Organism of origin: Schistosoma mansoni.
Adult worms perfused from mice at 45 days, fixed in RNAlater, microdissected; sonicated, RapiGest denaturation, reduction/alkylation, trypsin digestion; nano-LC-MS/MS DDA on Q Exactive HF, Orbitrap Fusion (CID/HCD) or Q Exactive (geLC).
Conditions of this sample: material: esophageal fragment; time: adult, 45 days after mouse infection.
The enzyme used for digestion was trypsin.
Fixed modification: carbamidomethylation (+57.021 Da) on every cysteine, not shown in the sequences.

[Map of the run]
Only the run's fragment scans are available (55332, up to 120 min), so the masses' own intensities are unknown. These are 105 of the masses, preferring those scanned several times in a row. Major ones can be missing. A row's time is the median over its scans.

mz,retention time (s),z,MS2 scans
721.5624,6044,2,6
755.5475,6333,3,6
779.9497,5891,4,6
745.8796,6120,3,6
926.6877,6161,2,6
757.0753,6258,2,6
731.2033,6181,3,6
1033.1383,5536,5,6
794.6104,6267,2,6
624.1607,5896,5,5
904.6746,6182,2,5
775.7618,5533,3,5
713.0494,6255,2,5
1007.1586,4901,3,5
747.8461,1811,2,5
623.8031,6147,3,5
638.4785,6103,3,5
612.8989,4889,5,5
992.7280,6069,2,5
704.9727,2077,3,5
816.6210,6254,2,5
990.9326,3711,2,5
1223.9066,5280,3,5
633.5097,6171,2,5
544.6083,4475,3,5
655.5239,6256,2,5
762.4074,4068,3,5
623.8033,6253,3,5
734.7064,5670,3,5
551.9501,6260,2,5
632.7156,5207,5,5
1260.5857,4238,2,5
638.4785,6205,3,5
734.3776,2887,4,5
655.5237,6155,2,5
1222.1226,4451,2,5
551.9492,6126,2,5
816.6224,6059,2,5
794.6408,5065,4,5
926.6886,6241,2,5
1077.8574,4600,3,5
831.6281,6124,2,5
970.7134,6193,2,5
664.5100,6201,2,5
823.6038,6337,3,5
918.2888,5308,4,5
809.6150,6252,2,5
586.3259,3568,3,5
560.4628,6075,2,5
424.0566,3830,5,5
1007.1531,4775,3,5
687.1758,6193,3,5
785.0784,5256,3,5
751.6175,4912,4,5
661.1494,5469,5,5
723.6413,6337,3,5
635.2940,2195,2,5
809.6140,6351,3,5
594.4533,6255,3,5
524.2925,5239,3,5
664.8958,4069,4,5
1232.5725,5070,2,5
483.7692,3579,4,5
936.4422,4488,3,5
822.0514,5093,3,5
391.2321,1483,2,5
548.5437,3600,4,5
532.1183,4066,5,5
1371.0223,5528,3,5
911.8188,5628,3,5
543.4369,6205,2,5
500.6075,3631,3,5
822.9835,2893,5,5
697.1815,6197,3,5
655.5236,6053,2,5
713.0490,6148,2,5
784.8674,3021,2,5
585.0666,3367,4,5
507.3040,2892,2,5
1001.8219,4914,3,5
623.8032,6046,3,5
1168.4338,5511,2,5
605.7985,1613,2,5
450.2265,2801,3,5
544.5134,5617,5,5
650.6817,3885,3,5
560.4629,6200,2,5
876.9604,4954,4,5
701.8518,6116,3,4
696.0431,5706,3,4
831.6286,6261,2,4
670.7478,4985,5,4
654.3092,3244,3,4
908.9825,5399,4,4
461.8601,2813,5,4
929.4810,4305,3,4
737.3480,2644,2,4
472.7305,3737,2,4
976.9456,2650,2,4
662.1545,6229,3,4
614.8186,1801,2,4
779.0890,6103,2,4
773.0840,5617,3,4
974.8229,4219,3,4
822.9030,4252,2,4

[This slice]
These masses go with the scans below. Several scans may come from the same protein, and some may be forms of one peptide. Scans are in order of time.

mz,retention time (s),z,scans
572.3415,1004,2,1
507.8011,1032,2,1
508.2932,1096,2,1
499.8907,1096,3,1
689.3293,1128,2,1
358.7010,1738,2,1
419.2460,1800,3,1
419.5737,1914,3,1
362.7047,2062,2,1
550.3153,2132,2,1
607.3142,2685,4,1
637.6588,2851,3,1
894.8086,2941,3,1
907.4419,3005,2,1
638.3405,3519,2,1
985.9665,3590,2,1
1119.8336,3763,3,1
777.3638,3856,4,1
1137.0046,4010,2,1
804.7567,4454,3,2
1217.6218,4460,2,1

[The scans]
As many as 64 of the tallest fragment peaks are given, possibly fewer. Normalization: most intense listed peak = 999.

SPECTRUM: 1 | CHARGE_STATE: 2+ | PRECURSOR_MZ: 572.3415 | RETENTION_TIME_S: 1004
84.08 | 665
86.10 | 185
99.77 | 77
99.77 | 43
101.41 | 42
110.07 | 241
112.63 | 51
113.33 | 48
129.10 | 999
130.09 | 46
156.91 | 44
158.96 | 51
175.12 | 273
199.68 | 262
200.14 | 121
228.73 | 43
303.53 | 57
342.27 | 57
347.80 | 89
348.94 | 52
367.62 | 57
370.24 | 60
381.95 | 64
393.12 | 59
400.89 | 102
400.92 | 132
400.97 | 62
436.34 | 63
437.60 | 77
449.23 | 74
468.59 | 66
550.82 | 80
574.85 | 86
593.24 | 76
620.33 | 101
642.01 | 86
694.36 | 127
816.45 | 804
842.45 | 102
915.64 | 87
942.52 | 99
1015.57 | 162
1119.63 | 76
Annotation:
620.33  y6
816.45  y8 +PV
1015.57  y10 +AK
200.14  b2 +KA
129.10  y1-H2O
130.09  y1-NH3
84.08  Imm-K-NH3
86.10  Imm-L/I
Assignment: KAKPVELGSSK
Chance of being right: 90%
Protein: RRM domain-containing protein (A0A5K4EZF5)

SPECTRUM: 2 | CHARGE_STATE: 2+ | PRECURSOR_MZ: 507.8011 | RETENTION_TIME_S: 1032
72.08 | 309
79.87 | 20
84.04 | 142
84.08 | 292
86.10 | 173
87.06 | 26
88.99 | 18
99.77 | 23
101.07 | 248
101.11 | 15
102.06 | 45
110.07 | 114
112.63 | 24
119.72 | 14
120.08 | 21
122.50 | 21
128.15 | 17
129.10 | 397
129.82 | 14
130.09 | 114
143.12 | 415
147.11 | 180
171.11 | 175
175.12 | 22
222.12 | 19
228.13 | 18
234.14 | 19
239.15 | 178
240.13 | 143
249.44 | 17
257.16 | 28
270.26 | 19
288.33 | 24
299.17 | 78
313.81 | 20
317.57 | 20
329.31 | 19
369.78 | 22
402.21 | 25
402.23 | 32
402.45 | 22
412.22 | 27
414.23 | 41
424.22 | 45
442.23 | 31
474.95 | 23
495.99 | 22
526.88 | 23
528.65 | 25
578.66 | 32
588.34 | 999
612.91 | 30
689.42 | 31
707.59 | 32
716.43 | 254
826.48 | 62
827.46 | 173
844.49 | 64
Annotation:
147.11  y1 +K
588.34  y6
716.43  y7 +K
844.49  y8 +Q
171.11  b2 +AV
299.17  b3 +Q
129.10  y1-H2O
130.09  y1-NH3
826.48  y8-H2O
827.46  y8-NH3
414.23  y8-NH3²⁺
143.12  a2
228.13  internal VQ
257.16  internal QK
442.23  internal PGSSL
72.08  Imm-V
84.04  Imm-Q-NH3
84.08  Imm-K-NH3
86.10  Imm-L/I
101.07  Imm-Q
101.11  Imm-K
Assignment: AVQKPGSSLK
Chance of being right: 90%
Protein: RRM domain-containing protein (A0A5K4EZF5)

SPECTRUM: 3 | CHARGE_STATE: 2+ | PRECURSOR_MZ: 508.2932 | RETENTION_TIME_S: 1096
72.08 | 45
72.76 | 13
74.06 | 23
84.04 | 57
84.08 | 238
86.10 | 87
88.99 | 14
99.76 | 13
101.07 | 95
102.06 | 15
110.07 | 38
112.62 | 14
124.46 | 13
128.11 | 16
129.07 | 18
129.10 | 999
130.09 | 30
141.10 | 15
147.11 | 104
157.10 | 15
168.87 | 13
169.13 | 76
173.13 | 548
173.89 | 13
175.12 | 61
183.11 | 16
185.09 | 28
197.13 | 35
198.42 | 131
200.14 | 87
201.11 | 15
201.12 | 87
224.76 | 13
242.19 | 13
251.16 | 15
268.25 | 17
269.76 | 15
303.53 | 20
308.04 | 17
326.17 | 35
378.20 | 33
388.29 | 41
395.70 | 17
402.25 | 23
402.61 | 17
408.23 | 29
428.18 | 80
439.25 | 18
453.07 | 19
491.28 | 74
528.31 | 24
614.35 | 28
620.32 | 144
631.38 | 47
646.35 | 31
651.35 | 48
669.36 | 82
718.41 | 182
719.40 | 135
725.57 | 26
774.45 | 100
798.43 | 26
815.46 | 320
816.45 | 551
Annotation:
147.11  y1 +K
378.20  y4 +GSS
491.28  y5 +L
620.32  y6 +E
719.40  y7 +V
816.45  y8 +P
200.14  b2 +AK
129.10  y1-H2O
130.09  y1-NH3
798.43  y8-H2O
183.11  b2-NH3
326.17  internal PVE
439.25  internal PVEL
72.08  Imm-V
84.04  Imm-E-H2O
84.08  Imm-K-NH3
86.10  Imm-L/I
102.06  Imm-E
Assignment: AKPVELGSSK
Chance of being right: 98%
Protein: RRM domain-containing protein (A0A5K4EZF5)
Probable co-eluting peptide: TVPSQDKLK (2+, m/z 508.29): b2 201.12, y3 388.29, y5 631.38, y6 718.41, y7 815.46

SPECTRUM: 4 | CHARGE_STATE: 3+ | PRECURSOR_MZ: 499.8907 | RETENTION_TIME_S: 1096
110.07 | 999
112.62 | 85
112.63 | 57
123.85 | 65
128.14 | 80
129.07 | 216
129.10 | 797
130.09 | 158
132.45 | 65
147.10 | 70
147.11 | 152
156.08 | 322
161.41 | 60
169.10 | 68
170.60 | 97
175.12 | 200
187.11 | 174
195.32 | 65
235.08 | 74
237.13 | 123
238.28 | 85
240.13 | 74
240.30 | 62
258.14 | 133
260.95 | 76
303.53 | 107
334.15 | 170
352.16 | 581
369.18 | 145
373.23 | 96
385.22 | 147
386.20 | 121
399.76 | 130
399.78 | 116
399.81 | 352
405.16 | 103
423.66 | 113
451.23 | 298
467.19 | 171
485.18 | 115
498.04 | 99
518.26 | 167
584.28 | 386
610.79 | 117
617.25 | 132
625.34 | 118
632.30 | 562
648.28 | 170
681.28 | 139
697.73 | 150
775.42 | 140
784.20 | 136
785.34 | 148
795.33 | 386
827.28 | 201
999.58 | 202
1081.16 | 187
Annotation:
147.11  y1 +K
518.26  y4 +DQQ
632.30  y5 +N
352.16  b3 +DVH
451.23  b4 +V
681.28  b6 +DD
795.33  b7 +N
129.10  y1-H2O
130.09  y1-NH3
258.14  y2-NH3
385.22  y3-H2O
386.20  y3-NH3
334.15  b3-H2O
187.11  a2
467.19  internal HVDD
110.07  Imm-H
Assignment: DVHVDDNANDQQK
Chance of being right: 99%
Protein: RRM domain-containing protein (A0A5K4EZF5)

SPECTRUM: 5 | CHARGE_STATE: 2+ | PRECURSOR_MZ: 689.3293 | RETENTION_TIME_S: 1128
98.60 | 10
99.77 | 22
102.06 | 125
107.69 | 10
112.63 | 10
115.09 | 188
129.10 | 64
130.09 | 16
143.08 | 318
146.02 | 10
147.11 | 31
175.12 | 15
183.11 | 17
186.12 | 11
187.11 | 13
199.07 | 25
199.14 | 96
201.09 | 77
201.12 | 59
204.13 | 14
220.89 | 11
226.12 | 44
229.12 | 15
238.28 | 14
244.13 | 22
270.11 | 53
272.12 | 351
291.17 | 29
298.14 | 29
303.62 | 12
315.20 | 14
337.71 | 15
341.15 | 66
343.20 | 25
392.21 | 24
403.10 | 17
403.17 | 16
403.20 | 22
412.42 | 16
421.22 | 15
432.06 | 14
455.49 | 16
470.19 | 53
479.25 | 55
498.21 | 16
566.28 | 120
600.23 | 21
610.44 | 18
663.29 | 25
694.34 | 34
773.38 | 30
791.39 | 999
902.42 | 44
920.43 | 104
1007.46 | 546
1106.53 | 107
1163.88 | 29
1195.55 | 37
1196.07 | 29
Annotation:
147.11  y1 +K
204.13  y2 +G
291.17  y3 +S
392.21  y4 +T
479.25  y5 +S
566.28  y6 +S
694.34  y7 +Q
791.39  y8 +P
920.43  y9 +E
1007.46  y10 +S
1106.53  y11 +V
143.08  b2 +AA
272.12  b3 +E
129.10  y1-H2O
130.09  y1-NH3
186.12  y2-H2O
187.11  y2-NH3
773.38  y8-H2O
902.42  y9-H2O
115.09  a2
244.13  a3
201.09  internal AE
201.12  internal EV-CO
226.12  internal PQ
229.12  internal EV
102.06  Imm-E
Assignment: AAEVSEPQSSTSGK
Chance of being right: 99%
Protein: RRM domain-containing protein (A0A5K4EZF5)

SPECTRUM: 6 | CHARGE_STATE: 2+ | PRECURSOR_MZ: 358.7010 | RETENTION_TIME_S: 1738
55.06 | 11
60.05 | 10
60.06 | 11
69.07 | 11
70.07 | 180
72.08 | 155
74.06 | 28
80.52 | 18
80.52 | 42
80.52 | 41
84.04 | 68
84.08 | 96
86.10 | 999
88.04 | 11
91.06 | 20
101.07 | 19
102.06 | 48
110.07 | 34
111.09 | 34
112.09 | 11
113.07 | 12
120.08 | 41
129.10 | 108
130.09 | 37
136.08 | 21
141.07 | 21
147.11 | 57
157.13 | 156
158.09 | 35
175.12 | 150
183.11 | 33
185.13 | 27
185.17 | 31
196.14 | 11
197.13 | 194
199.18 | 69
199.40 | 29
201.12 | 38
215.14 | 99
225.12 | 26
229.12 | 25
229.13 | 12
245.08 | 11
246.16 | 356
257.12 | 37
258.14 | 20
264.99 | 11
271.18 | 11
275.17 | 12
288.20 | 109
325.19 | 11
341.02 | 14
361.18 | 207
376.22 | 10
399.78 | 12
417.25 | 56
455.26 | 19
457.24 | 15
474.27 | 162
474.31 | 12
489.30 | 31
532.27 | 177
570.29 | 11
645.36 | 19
Annotation: -
Assignment: no reliable match

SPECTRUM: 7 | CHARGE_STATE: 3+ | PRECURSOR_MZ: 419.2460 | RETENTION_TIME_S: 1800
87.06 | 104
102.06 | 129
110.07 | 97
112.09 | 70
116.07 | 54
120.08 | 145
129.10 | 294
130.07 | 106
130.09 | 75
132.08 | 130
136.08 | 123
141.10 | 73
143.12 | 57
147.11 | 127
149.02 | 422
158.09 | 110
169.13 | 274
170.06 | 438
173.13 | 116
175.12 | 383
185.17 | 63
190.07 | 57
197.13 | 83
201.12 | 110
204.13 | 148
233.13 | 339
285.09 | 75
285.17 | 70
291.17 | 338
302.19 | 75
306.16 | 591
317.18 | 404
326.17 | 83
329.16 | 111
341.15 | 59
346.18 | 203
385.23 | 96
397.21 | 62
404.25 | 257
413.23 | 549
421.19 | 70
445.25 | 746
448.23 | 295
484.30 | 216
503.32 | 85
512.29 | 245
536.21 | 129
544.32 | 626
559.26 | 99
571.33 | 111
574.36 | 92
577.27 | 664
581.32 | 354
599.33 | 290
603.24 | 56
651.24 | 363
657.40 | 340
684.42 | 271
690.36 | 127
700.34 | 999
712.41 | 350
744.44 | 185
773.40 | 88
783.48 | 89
Annotation:
175.12  y1 +R
346.18  y3 +NG
445.25  y4 +V
544.32  y5 +V
657.40  y6 +L
744.44  y7 +S
285.17  b3 +RGA
413.23  b4 +Q
512.29  b5 +V
599.33  b6 +S
712.41  b7 +L
158.09  y1-NH3
329.16  y3-NH3
581.32  b6-H2O
385.23  a4
484.30  a5
571.33  a6
684.42  a7
87.06  Imm-N
112.09  Imm-R-NH3
Assignment: RGAQVSLVVNGR
Chance of being right: 99%
Protein: Metallo-beta-lactamase domain-containing protein 1 (A0A5K4F0M2)

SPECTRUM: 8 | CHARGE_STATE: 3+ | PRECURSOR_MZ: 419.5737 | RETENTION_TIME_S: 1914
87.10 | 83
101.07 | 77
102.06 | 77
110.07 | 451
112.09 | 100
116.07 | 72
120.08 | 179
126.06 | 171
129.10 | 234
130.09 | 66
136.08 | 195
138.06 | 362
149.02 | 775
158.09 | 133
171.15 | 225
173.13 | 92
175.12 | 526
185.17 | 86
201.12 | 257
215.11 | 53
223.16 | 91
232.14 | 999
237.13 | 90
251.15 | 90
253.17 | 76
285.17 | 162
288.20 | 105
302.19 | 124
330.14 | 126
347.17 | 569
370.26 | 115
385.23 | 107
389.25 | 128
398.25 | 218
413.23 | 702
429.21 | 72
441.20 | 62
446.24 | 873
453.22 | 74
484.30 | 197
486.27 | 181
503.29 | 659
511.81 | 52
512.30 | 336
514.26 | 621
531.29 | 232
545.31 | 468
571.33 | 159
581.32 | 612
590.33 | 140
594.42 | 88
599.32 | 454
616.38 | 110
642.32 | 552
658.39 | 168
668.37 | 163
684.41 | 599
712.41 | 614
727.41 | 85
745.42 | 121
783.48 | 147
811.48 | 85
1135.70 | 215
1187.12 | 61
Relative to scan 7, this peptide measures about 0.98 Da heavier. Shared peaks include scan 7's b3, b4, b5, b6, b7 and y1. Moved by the same mass: that scan's y3 to 347.17, y4 to 446.24, y5 to 545.31, y6 to 658.39, y7 to 745.42.
Annotation:
175.12  y1 +R
232.14  y2 +G
347.17  y3 +N[+0.9840]
446.24  y4 +V
545.31  y5 +V
658.39  y6 +L
745.42  y7 +S
285.17  b3 +RGA
413.23  b4 +Q
512.30  b5 +V
599.32  b6 +S
712.41  b7 +L
811.48  b8 +V
158.09  y1-NH3
215.11  y2-NH3
330.14  y3-NH3
429.21  y4-NH3
727.41  y7-H2O
581.32  b6-H2O
385.23  a4
484.30  a5
571.33  a6
684.41  a7
783.48  a8
173.13  internal SL-CO
201.12  internal SL
101.07  Imm-Q
112.09  Imm-R-NH3
Assignment: RGAQVSLVVN[+0.9840]GR
Chance of being right: 99%
Protein: Metallo-beta-lactamase domain-containing protein 1 (A0A5K4F0M2)

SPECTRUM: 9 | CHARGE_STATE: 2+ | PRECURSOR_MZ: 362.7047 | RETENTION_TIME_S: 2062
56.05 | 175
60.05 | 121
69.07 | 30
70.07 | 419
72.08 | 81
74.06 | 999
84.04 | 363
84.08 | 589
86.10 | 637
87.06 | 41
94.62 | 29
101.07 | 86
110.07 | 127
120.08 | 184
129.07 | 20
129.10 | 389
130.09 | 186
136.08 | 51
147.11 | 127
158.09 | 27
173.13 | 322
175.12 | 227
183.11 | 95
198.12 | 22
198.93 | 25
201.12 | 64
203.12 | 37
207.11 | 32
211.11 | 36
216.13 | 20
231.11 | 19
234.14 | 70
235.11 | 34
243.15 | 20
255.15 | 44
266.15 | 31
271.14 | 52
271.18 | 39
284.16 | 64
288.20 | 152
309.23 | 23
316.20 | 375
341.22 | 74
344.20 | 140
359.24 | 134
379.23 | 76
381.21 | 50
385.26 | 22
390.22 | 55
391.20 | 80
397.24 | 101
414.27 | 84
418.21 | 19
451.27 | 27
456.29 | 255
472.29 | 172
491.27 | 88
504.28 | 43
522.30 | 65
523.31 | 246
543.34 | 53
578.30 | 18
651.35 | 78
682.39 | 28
Annotation:
147.11  y1 +K
234.14  y2 +S
381.21  y3 +F
344.20  b4
491.27  b5 +F
578.30  b6 +S
129.10  y1-H2O
130.09  y1-NH3
216.13  y2-H2O
211.11  y4-NH3²⁺
60.05  Imm-S
74.06  Imm-T
84.08  Imm-K-NH3
120.08  Imm-F
Assignment: KTGGFSK
Chance of being right: 85%
Protein: RRM domain-containing protein (A0A5K4EZF5)

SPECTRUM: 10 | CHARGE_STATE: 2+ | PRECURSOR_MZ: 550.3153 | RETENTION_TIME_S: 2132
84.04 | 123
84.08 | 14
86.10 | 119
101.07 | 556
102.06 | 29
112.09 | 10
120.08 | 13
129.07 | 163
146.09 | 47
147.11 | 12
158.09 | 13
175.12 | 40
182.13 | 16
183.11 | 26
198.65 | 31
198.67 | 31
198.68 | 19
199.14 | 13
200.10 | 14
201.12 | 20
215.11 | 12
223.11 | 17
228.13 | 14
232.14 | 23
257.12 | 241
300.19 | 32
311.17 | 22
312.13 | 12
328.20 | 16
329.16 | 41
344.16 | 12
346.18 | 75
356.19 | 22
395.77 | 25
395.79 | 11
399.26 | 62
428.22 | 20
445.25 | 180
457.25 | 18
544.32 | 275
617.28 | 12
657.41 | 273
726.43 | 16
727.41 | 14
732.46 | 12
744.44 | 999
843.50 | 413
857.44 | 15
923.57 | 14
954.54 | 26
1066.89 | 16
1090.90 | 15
Compared with scan 7, this peptide measures about 156.10 Da lighter. The peaks in common include that scan's y1, y3, y4, y5, y6 and y7. Moved by the same mass: scan 7's b3 to 129.07 (b2 here), b4 to 257.12 (b3 here), b5 to 356.19 (b4 here).
Annotation:
175.12  y1 +R
232.14  y2 +G
346.18  y3 +N
445.25  y4 +V
544.32  y5 +V
657.41  y6 +L
744.44  y7 +S
843.50  y8 +V
129.07  b2 +GA
257.12  b3 +Q
356.19  b4 +V
158.09  y1-NH3
215.11  y2-NH3
329.16  y3-NH3
428.22  y4-NH3
726.43  y7-H2O
727.41  y7-NH3
954.54  y9-NH3
101.07  a2
328.20  a4
183.11  internal SL-H2O
199.14  internal VV
200.10  internal AQ
201.12  internal SL
228.13  internal QV
300.19  internal VSL
399.26  internal VSLV
84.04  Imm-Q-NH3
86.10  Imm-L/I
112.09  Imm-R-NH3
Assignment: GAQVSLVVNGR
Chance of being right: 99%
Protein: Metallo-beta-lactamase domain-containing protein 1 (A0A5K4F0M2)

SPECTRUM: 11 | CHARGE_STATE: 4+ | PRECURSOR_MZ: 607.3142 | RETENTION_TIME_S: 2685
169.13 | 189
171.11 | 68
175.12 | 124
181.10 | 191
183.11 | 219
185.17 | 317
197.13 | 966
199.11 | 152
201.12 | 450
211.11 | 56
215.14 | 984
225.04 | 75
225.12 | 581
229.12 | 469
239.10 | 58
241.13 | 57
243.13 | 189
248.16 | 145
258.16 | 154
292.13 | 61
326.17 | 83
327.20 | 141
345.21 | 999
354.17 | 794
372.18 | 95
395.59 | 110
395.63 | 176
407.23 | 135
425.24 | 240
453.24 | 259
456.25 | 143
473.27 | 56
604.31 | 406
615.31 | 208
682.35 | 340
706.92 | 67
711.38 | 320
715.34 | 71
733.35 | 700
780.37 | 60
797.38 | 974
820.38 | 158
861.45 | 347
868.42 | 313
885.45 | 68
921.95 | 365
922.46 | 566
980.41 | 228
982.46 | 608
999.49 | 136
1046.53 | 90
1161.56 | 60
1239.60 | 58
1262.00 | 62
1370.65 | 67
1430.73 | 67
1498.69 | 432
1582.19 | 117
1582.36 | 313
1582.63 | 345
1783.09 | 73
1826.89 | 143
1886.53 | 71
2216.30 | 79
Annotation:
248.16  y2 +TK
345.21  y3 +P
473.27  y4 +Q
604.31  y5 +M
733.35  y6 +E
861.45  y7 +K
1046.53  y9 +AN
1161.56  y10 +D
921.95  y16²⁺
243.13  b2 +EL
372.18  b3 +E
327.20  y3-H2O
456.25  y4-NH3
715.34  y6-H2O
225.12  b2-H2O
354.17  b3-H2O
453.24  b4-H2O
215.14  a2
169.13  internal PV-CO
171.11  internal PT-CO
181.10  internal PT-H2O
197.13  internal PV
199.11  internal PT
201.12  internal EV-CO
211.11  internal EV-H2O
229.12  internal EV
425.24  internal IPVD
682.35  internal PVDRVD
922.46  y16²⁺ M+1
Assignment: ELEVIPVDRVDDANKEMQPTK
Chance of being right: 99%
Protein: RRM domain-containing protein (A0A5K4EZF5)

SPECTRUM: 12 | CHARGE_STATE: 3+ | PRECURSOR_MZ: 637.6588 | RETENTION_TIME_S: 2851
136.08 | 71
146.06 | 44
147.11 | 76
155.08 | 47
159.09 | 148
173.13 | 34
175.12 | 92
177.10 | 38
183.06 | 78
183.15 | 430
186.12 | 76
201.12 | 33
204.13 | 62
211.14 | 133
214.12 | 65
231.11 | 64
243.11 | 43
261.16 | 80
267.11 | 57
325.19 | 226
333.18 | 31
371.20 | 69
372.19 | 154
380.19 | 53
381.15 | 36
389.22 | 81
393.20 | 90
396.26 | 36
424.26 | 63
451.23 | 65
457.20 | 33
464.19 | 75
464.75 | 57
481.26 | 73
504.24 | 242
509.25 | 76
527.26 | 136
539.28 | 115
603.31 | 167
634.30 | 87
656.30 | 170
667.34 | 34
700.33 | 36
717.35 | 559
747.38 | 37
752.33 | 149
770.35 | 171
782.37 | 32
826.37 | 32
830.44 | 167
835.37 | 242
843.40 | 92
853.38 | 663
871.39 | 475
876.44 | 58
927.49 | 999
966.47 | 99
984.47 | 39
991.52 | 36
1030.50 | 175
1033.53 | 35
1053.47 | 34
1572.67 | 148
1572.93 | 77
Annotation:
147.11  y1 +K
261.16  y2 +N
389.22  y3 +Q
504.24  y4 +D
603.31  y5 +V
717.35  y6 +N
830.44  y7 +I
927.49  y8 +P
527.26  b4
656.30  b5 +E
770.35  b6 +N
871.39  b7 +T
984.47  b8 +I
371.20  y3-H2O
700.33  y6-NH3
372.19  b3-H2O
509.25  b4-H2O
752.33  b6-H2O
853.38  b7-H2O
966.47  b8-H2O
843.40  a7
183.15  internal IP-CO
186.12  internal NV-CO
211.14  internal IP
214.12  internal NV
243.11  internal QN
267.11  internal HE
325.19  internal PIN
380.19  internal LHE
381.15  internal HEN
424.26  internal PINV
457.20  internal NVDQ
539.28  internal PINVD
667.34  internal PINVDQ
Assignment: EFLHENTIPINVDQNK
Chance of being right: 99%
Protein: SHSP domain-containing protein (A0A3Q0KMT1)

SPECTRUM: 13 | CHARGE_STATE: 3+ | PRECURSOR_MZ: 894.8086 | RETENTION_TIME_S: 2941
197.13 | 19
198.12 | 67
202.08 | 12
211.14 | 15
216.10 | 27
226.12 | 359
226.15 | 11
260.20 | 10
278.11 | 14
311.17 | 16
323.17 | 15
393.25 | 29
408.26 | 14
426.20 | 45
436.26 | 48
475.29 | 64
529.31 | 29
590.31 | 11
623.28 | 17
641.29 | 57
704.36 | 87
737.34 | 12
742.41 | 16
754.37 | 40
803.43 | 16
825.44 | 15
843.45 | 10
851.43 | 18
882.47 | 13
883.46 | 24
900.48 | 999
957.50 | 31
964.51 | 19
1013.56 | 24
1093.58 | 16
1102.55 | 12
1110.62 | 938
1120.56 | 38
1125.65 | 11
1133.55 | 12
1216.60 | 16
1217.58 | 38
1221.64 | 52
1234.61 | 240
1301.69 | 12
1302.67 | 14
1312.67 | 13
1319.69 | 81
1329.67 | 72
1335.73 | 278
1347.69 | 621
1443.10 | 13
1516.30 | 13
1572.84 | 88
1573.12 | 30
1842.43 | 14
Annotation:
260.20  y2 +IK
475.29  y4 +SQ
590.31  y5 +D
704.36  y6 +N
803.43  y7 +V
900.48  y8 +P
1013.56  y9 +I
1110.62  y10 +P
1335.73  y12 +PQ
226.15  b2 +KP
742.41  b7
843.45  b8 +T
957.50  b9 +N
1120.56  b10 +Y
1234.61  b12 +GG
1347.69  b13 +L
882.47  y8-H2O
883.46  y8-NH3
1093.58  y10-NH3
1221.64  y11-NH3
825.44  b8-H2O
1102.55  b10-H2O
1216.60  b12-H2O
1217.58  b12-NH3
1329.67  b13-H2O
1319.69  a13
197.13  internal PV
198.12  internal PQ-CO
211.14  internal LP
216.10  internal SQ
226.12  internal PQ
278.11  internal NY
311.17  internal PVN
323.17  internal PQP
426.20  internal PVND
436.26  internal LPQP
641.29  internal PVNDSQ
Assignment: KPTLSSQTNYGGLPQPIPVNDSQIK
Chance of being right: 99%
Protein: RNA helicase (A0A3Q0KCI5)

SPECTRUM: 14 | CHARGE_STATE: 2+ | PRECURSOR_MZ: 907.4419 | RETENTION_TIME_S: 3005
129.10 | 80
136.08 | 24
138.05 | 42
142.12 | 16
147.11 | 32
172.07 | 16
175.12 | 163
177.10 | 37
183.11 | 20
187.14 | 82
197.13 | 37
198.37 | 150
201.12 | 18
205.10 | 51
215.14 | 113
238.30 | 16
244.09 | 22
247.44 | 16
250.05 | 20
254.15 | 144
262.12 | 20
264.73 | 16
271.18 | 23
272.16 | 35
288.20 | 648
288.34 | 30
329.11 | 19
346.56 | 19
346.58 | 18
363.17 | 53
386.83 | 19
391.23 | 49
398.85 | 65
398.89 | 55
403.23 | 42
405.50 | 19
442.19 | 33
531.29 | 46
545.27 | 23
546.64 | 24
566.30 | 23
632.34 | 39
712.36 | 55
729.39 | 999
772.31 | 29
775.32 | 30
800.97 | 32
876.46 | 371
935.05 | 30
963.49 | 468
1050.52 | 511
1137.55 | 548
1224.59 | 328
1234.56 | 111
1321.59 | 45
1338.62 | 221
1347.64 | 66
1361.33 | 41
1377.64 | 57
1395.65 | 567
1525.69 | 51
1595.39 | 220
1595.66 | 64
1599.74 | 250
Annotation:
175.12  y1 +R
288.20  y2 +I
403.23  y3 +D
531.29  y4 +Q
632.34  y5 +T
729.39  y6 +P
876.46  y7 +F
963.49  y8 +S
1050.52  y9 +S
1137.55  y10 +S
1224.59  y11 +S
1395.65  y13 +GN
1599.74  y15 +GF
215.14  b2 +IT
272.16  b3 +G
271.18  y2-NH3
712.36  y6-NH3
1321.59  y12-NH3
1377.64  y13-H2O
1525.69  y14-NH3
197.13  b2-H2O
254.15  b3-H2O
187.14  a2
172.07  internal GN
177.10  internal GF-CO
205.10  internal GF
244.09  internal QD
262.12  internal GFG
363.17  internal TGFG
442.19  internal PTQD
Assignment: ITGFGNSSSSFPTQDIR
Chance of being right: 99%
Protein: RNA helicase (A0A3Q0KCI5)

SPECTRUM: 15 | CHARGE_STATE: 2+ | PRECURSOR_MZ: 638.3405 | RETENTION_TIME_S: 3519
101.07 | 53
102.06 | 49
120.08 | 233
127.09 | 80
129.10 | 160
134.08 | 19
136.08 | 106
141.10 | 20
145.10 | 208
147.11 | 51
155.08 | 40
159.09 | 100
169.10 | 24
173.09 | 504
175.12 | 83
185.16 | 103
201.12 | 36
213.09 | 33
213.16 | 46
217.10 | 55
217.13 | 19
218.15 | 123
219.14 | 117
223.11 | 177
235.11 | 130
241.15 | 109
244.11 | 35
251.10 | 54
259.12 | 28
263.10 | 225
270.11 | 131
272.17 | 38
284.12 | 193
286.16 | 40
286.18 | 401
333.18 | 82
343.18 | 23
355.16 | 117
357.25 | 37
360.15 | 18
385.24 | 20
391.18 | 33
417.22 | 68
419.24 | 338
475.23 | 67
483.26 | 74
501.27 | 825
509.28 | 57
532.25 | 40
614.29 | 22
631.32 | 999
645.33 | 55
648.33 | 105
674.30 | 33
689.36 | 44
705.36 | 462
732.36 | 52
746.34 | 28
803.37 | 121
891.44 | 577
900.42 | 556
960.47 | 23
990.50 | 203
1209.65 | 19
Annotation:
147.11  y1 +K
218.15  y2 +A
333.18  y3 +D
501.27  y5 +PA
648.33  y6 +F
705.36  y7 +G
891.44  y8 +W
990.50  y9 +V
173.09  b2 +TA
286.18  b3 +I
385.24  b4 +V
129.10  y1-H2O
201.12  y2-NH3
483.26  y5-H2O
155.08  b2-H2O
145.10  a2
357.25  a4
141.10  internal PA-CO
169.10  internal PA
185.16  internal IV-CO
213.16  internal IV
244.11  internal WG
284.12  internal PAD
286.16  internal VW
343.18  internal VWG
355.16  internal PADA
391.18  internal WGF
120.08  Imm-F
159.09  Imm-W
Assignment: TAIVWGFPADAK
Chance of being right: 99%
Protein: RRM domain-containing protein (A0A5K4EZF5)
Probable co-eluting peptide: FDIPGDPDFPR (2+, m/z 638.30): y1 175.12, b2 263.10, y2 272.17, y3 419.24, y5 631.32, y6 746.34, y7 803.37, y8 900.42

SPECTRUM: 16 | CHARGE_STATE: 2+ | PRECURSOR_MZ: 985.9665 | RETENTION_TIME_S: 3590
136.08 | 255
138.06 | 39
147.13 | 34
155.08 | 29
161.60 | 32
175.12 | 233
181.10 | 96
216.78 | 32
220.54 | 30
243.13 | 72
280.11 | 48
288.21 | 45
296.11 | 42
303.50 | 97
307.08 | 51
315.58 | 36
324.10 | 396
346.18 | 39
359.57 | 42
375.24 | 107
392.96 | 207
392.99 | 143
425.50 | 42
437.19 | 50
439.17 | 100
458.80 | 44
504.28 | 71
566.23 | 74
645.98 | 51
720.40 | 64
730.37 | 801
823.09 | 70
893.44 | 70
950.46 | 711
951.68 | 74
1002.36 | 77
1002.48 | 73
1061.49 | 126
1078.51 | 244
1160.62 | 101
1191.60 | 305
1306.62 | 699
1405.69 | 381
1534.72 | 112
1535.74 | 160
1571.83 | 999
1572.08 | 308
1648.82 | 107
Annotation:
175.12  y1 +R
288.21  y2 +I
375.24  y3 +S
504.28  y4 +E
730.37  y6 +PE
893.44  y7 +Y
950.46  y8 +G
1078.51  y9 +Q
1191.60  y10 +L
1306.62  y11 +D
1405.69  y12 +V
1534.72  y13 +E
324.10  b2 +YC
437.19  b3 +I
566.23  b4 +E
1061.49  y9-NH3
296.11  a2
243.13  internal IE
136.08  Imm-Y
Assignment: YCIEVDLQGYPEESIR
Chance of being right: 99%
Protein: SHSP domain-containing protein (A0A3Q0KMT1)

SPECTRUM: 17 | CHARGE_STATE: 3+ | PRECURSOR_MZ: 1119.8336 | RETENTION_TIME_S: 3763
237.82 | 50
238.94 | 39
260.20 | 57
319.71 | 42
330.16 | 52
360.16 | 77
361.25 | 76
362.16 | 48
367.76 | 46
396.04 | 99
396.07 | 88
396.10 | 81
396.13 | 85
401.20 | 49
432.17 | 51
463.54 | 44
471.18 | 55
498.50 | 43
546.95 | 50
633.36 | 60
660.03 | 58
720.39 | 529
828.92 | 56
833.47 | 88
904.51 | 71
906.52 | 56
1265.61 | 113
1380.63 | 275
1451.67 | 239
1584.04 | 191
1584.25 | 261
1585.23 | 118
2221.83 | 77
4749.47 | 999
Annotation:
260.20  y2 +LK
361.25  y3 +T
633.36  y6 +SNA
720.39  y7 +S
833.47  y8 +I
904.51  y9 +A
1265.61  y12 +CSN
1380.63  y13 +D
1451.67  y14 +A
432.17  b4
471.18  b5-H2O
330.16  internal TVE
Assignment: DTNTGNPNPSMTVEFETAADCSNAISSNATLK
Chance of being right: 90%
Protein: RRM domain-containing protein (A0A5K4EZF5)

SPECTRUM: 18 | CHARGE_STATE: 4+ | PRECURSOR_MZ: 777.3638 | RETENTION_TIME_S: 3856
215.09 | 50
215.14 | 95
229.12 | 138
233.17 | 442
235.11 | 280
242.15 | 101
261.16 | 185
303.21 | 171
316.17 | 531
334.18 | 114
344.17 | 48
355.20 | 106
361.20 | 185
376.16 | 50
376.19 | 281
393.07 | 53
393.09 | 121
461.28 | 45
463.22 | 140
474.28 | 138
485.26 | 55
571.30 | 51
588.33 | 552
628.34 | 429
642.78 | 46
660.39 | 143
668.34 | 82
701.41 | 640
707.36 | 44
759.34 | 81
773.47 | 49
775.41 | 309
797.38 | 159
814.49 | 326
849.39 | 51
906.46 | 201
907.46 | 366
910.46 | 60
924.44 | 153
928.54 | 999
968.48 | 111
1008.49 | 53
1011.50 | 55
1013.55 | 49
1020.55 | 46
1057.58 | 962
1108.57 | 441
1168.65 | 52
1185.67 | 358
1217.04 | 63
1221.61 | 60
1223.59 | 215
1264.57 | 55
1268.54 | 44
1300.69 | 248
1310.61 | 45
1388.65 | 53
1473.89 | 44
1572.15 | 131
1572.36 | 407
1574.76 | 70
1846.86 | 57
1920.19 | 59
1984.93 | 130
Annotation:
361.20  y2 +WR
474.28  y3 +I
588.33  y4 +N
701.41  y5 +I
814.49  y6 +L
928.54  y7 +N
1057.58  y8 +E
1185.67  y9 +K
1300.69  y10 +D
1574.76  y12 +NC
924.44  y15²⁺ +GES
1984.93  y16 +H
334.18  b3 +VSF
1008.49  b9
344.17  y2-NH3
571.30  y4-NH3
1168.65  y9-NH3
1264.57  y21-NH3²⁺
316.17  b3-H2O
229.12  internal LD
233.17  internal FL-CO
235.11  internal SF
261.16  internal FL
376.16  internal DIM[+15.9949]
376.19  internal FLD
463.22  internal SFLD
Assignment: VSFLDIM[+15.9949]EGNHGESNCDKENLINIWR
Chance of being right: 99%
Protein: Metallo-beta-lactamase domain-containing protein 1 (A0A5K4F0M2)

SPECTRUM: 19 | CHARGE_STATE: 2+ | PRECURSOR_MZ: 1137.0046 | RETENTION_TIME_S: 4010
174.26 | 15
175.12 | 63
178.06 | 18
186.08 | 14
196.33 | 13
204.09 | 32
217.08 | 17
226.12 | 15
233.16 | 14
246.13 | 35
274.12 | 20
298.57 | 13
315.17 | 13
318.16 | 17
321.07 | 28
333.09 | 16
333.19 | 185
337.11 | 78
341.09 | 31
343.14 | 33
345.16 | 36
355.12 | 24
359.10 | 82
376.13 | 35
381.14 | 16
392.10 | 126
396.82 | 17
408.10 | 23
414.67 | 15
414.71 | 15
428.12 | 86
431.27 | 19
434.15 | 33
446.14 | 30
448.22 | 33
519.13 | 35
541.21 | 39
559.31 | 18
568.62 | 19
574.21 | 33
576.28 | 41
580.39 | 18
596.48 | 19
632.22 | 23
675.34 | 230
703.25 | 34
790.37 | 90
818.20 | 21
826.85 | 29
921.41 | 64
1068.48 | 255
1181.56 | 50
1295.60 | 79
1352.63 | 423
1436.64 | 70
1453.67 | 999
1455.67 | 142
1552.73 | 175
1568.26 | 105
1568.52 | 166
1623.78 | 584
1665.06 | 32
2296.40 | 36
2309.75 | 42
Annotation:
175.12  y1 +R
333.19  y3 +AS
448.22  y4 +D
576.28  y5 +Q
675.34  y6 +V
790.37  y7 +D
921.41  y8 +M
1068.48  y9 +F
1181.56  y10 +L
1295.60  y11 +N
1352.63  y12 +G
1453.67  y13 +T
1552.73  y14 +V
1623.78  y15 +A
217.08  b2 +ES
1436.64  y13-NH3
359.10  b3-H2O
519.13  b4-H2O
632.22  b5-H2O
703.25  b6-H2O
246.13  internal CI-CO
274.12  internal CI
321.07  internal CC
345.16  internal CIA
434.15  internal CCI
Assignment: ESCCIAVTGNLFMDVQDASR
Chance of being right: 99%
Protein: Metallo-beta-lactamase domain-containing protein 1 (A0A5K4F0M2)

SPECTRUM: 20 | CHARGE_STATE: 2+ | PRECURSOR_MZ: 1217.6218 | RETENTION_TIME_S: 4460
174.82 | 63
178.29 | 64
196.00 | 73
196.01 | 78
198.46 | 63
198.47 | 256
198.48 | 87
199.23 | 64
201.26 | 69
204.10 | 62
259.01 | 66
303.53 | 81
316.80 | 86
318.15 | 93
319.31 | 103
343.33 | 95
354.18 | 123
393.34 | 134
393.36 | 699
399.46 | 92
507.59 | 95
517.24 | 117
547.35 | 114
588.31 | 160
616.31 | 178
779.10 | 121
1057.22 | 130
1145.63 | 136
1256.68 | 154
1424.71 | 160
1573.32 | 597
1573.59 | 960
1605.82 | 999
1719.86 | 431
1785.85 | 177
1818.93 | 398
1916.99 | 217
Annotation:
547.35  y5
1605.82  y15
1719.86  y16 +N
1818.93  y17 +V
354.18  b5
517.24  b6 +Y
616.31  b7 +V
588.31  a7
Assignment: GPAGAYVVNPGSVWNGPELLSSLK with a sodium ion in place of a proton (+21.982 Da) (unlocalised)
Chance of being right: 40%
Protein: Metallo-beta-lactamase domain-containing protein 1 (A0A5K4F0M2), if the peptide is right

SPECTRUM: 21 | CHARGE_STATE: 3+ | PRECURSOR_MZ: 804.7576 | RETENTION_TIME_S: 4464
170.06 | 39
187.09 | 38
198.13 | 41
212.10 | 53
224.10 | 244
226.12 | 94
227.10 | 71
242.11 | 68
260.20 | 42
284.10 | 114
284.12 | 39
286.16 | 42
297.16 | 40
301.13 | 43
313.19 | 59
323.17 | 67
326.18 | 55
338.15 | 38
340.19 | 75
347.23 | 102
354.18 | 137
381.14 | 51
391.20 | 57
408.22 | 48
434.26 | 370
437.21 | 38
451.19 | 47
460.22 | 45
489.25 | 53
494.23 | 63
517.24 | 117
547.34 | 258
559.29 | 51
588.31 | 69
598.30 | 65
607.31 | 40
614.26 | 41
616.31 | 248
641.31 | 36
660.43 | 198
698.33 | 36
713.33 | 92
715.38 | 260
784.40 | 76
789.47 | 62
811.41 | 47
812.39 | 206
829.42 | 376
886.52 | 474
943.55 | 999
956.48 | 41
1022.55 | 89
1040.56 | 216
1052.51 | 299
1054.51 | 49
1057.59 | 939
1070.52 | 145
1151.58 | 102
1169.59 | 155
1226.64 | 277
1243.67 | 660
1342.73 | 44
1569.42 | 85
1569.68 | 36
Annotation:
260.20  y2 +LK
347.23  y3 +S
434.26  y4 +S
547.34  y5 +L
660.43  y6 +L
789.47  y7 +E
886.52  y8 +P
943.55  y9 +G
1057.59  y10 +N
1243.67  y11 +W
1342.73  y12 +V
226.12  b3 +GPA
354.18  b5 +GA
517.24  b6 +Y
616.31  b7 +V
715.38  b8 +V
829.42  b9 +N
1070.52  b12 +PGS
1169.59  b13 +V
1040.56  y10-NH3
1226.64  y11-NH3
598.30  b7-H2O
811.41  b9-H2O
812.39  b9-NH3
1052.51  b12-H2O
1151.58  b13-H2O
326.18  a5
489.25  a6
588.31  a7
212.10  internal NP
224.10  internal PGS-H2O
227.10  internal PE
242.11  internal PGS
284.12  internal GPE
286.16  internal VW
297.16  internal PAGA
301.13  internal WN
313.19  internal VVN
340.19  internal PEL
391.20  internal GAYV
460.22  internal PAGAY
559.29  internal PAGAYV
641.31  internal PGSVWN
Assignment: GPAGAYVVNPGSVWNGPELLSSLK
Chance of being right: 99%
Protein: Metallo-beta-lactamase domain-containing protein 1 (A0A5K4F0M2)

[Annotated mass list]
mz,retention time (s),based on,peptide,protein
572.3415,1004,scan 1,KAKPVELGSSK,RRM domain-containing protein (A0A5K4EZF5)
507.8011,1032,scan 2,AVQKPGSSLK,RRM domain-containing protein (A0A5K4EZF5)
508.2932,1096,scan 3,AKPVELGSSK,RRM domain-containing protein (A0A5K4EZF5)
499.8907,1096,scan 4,DVHVDDNANDQQK,RRM domain-containing protein (A0A5K4EZF5)
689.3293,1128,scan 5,AAEVSEPQSSTSGK,RRM domain-containing protein (A0A5K4EZF5)
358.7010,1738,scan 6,unlabelled,-
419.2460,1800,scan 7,RGAQVSLVVNGR,Metallo-beta-lactamase domain-containing protein 1 (A0A5K4F0M2)
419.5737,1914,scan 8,RGAQVSLVVN[+0.9840]GR,Metallo-beta-lactamase domain-containing protein 1 (A0A5K4F0M2)
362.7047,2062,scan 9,KTGGFSK,RRM domain-containing protein (A0A5K4EZF5)
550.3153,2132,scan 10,GAQVSLVVNGR,Metallo-beta-lactamase domain-containing protein 1 (A0A5K4F0M2)
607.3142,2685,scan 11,ELEVIPVDRVDDANKEMQPTK,RRM domain-containing protein (A0A5K4EZF5)
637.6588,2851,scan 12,EFLHENTIPINVDQNK,SHSP domain-containing protein (A0A3Q0KMT1)
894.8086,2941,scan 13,KPTLSSQTNYGGLPQPIPVNDSQIK,RNA helicase (A0A3Q0KCI5)
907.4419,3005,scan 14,ITGFGNSSSSFPTQDIR,RNA helicase (A0A3Q0KCI5)
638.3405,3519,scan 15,TAIVWGFPADAK,RRM domain-containing protein (A0A5K4EZF5)
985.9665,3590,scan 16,YCIEVDLQGYPEESIR,SHSP domain-containing protein (A0A3Q0KMT1)
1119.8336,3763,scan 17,DTNTGNPNPSMTVEFETAADCSNAISSNATLK,RRM domain-containing protein (A0A5K4EZF5)
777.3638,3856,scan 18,VSFLDIM[+15.9949]EGNHGESNCDKENLINIWR,Metallo-beta-lactamase domain-containing protein 1 (A0A5K4F0M2)
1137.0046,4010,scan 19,ESCCIAVTGNLFMDVQDASR,Metallo-beta-lactamase domain-containing protein 1 (A0A5K4F0M2)
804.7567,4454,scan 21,GPAGAYVVNPGSVWNGPELLSSLK,Metallo-beta-lactamase domain-containing protein 1 (A0A5K4F0M2)
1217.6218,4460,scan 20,GPAGAYVVNPGSVWNGPELLSSLK with a sodium ion in place of a proton (+21.982 Da); the site is not settled (only a guess),"Metallo-beta-lactamase domain-containing protein 1 (A0A5K4F0M2), if the peptide is right"

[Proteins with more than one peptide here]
- Scans 1, 2, 3, 4, 5, 9, 11, 15 and 17: 9 peptides of RRM domain-containing protein (A0A5K4EZF5). These scans cover residues 172-181, 197-210, 269-289, 445-456, 473-504, 514-526, 534-544 and 622-628 of its 693 residues.
- Scans 7, 8, 10, 18, 19 and 21: 5 peptides of Metallo-beta-lactamase domain-containing protein 1 (A0A5K4F0M2). These scans cover residues 34-57, 133-144 and 155-200 of its 236 residues. Scan 20 may belong here too.
- Scans 12 and 16: 2 peptides of SHSP domain-containing protein (A0A3Q0KMT1). These scans cover residues 44-59 and 414-429 of its 464 residues.
- Scans 13 and 14: 2 peptides of RNA helicase (A0A3Q0KCI5). These scans cover residues 494-510 and 559-583 of its 766 residues.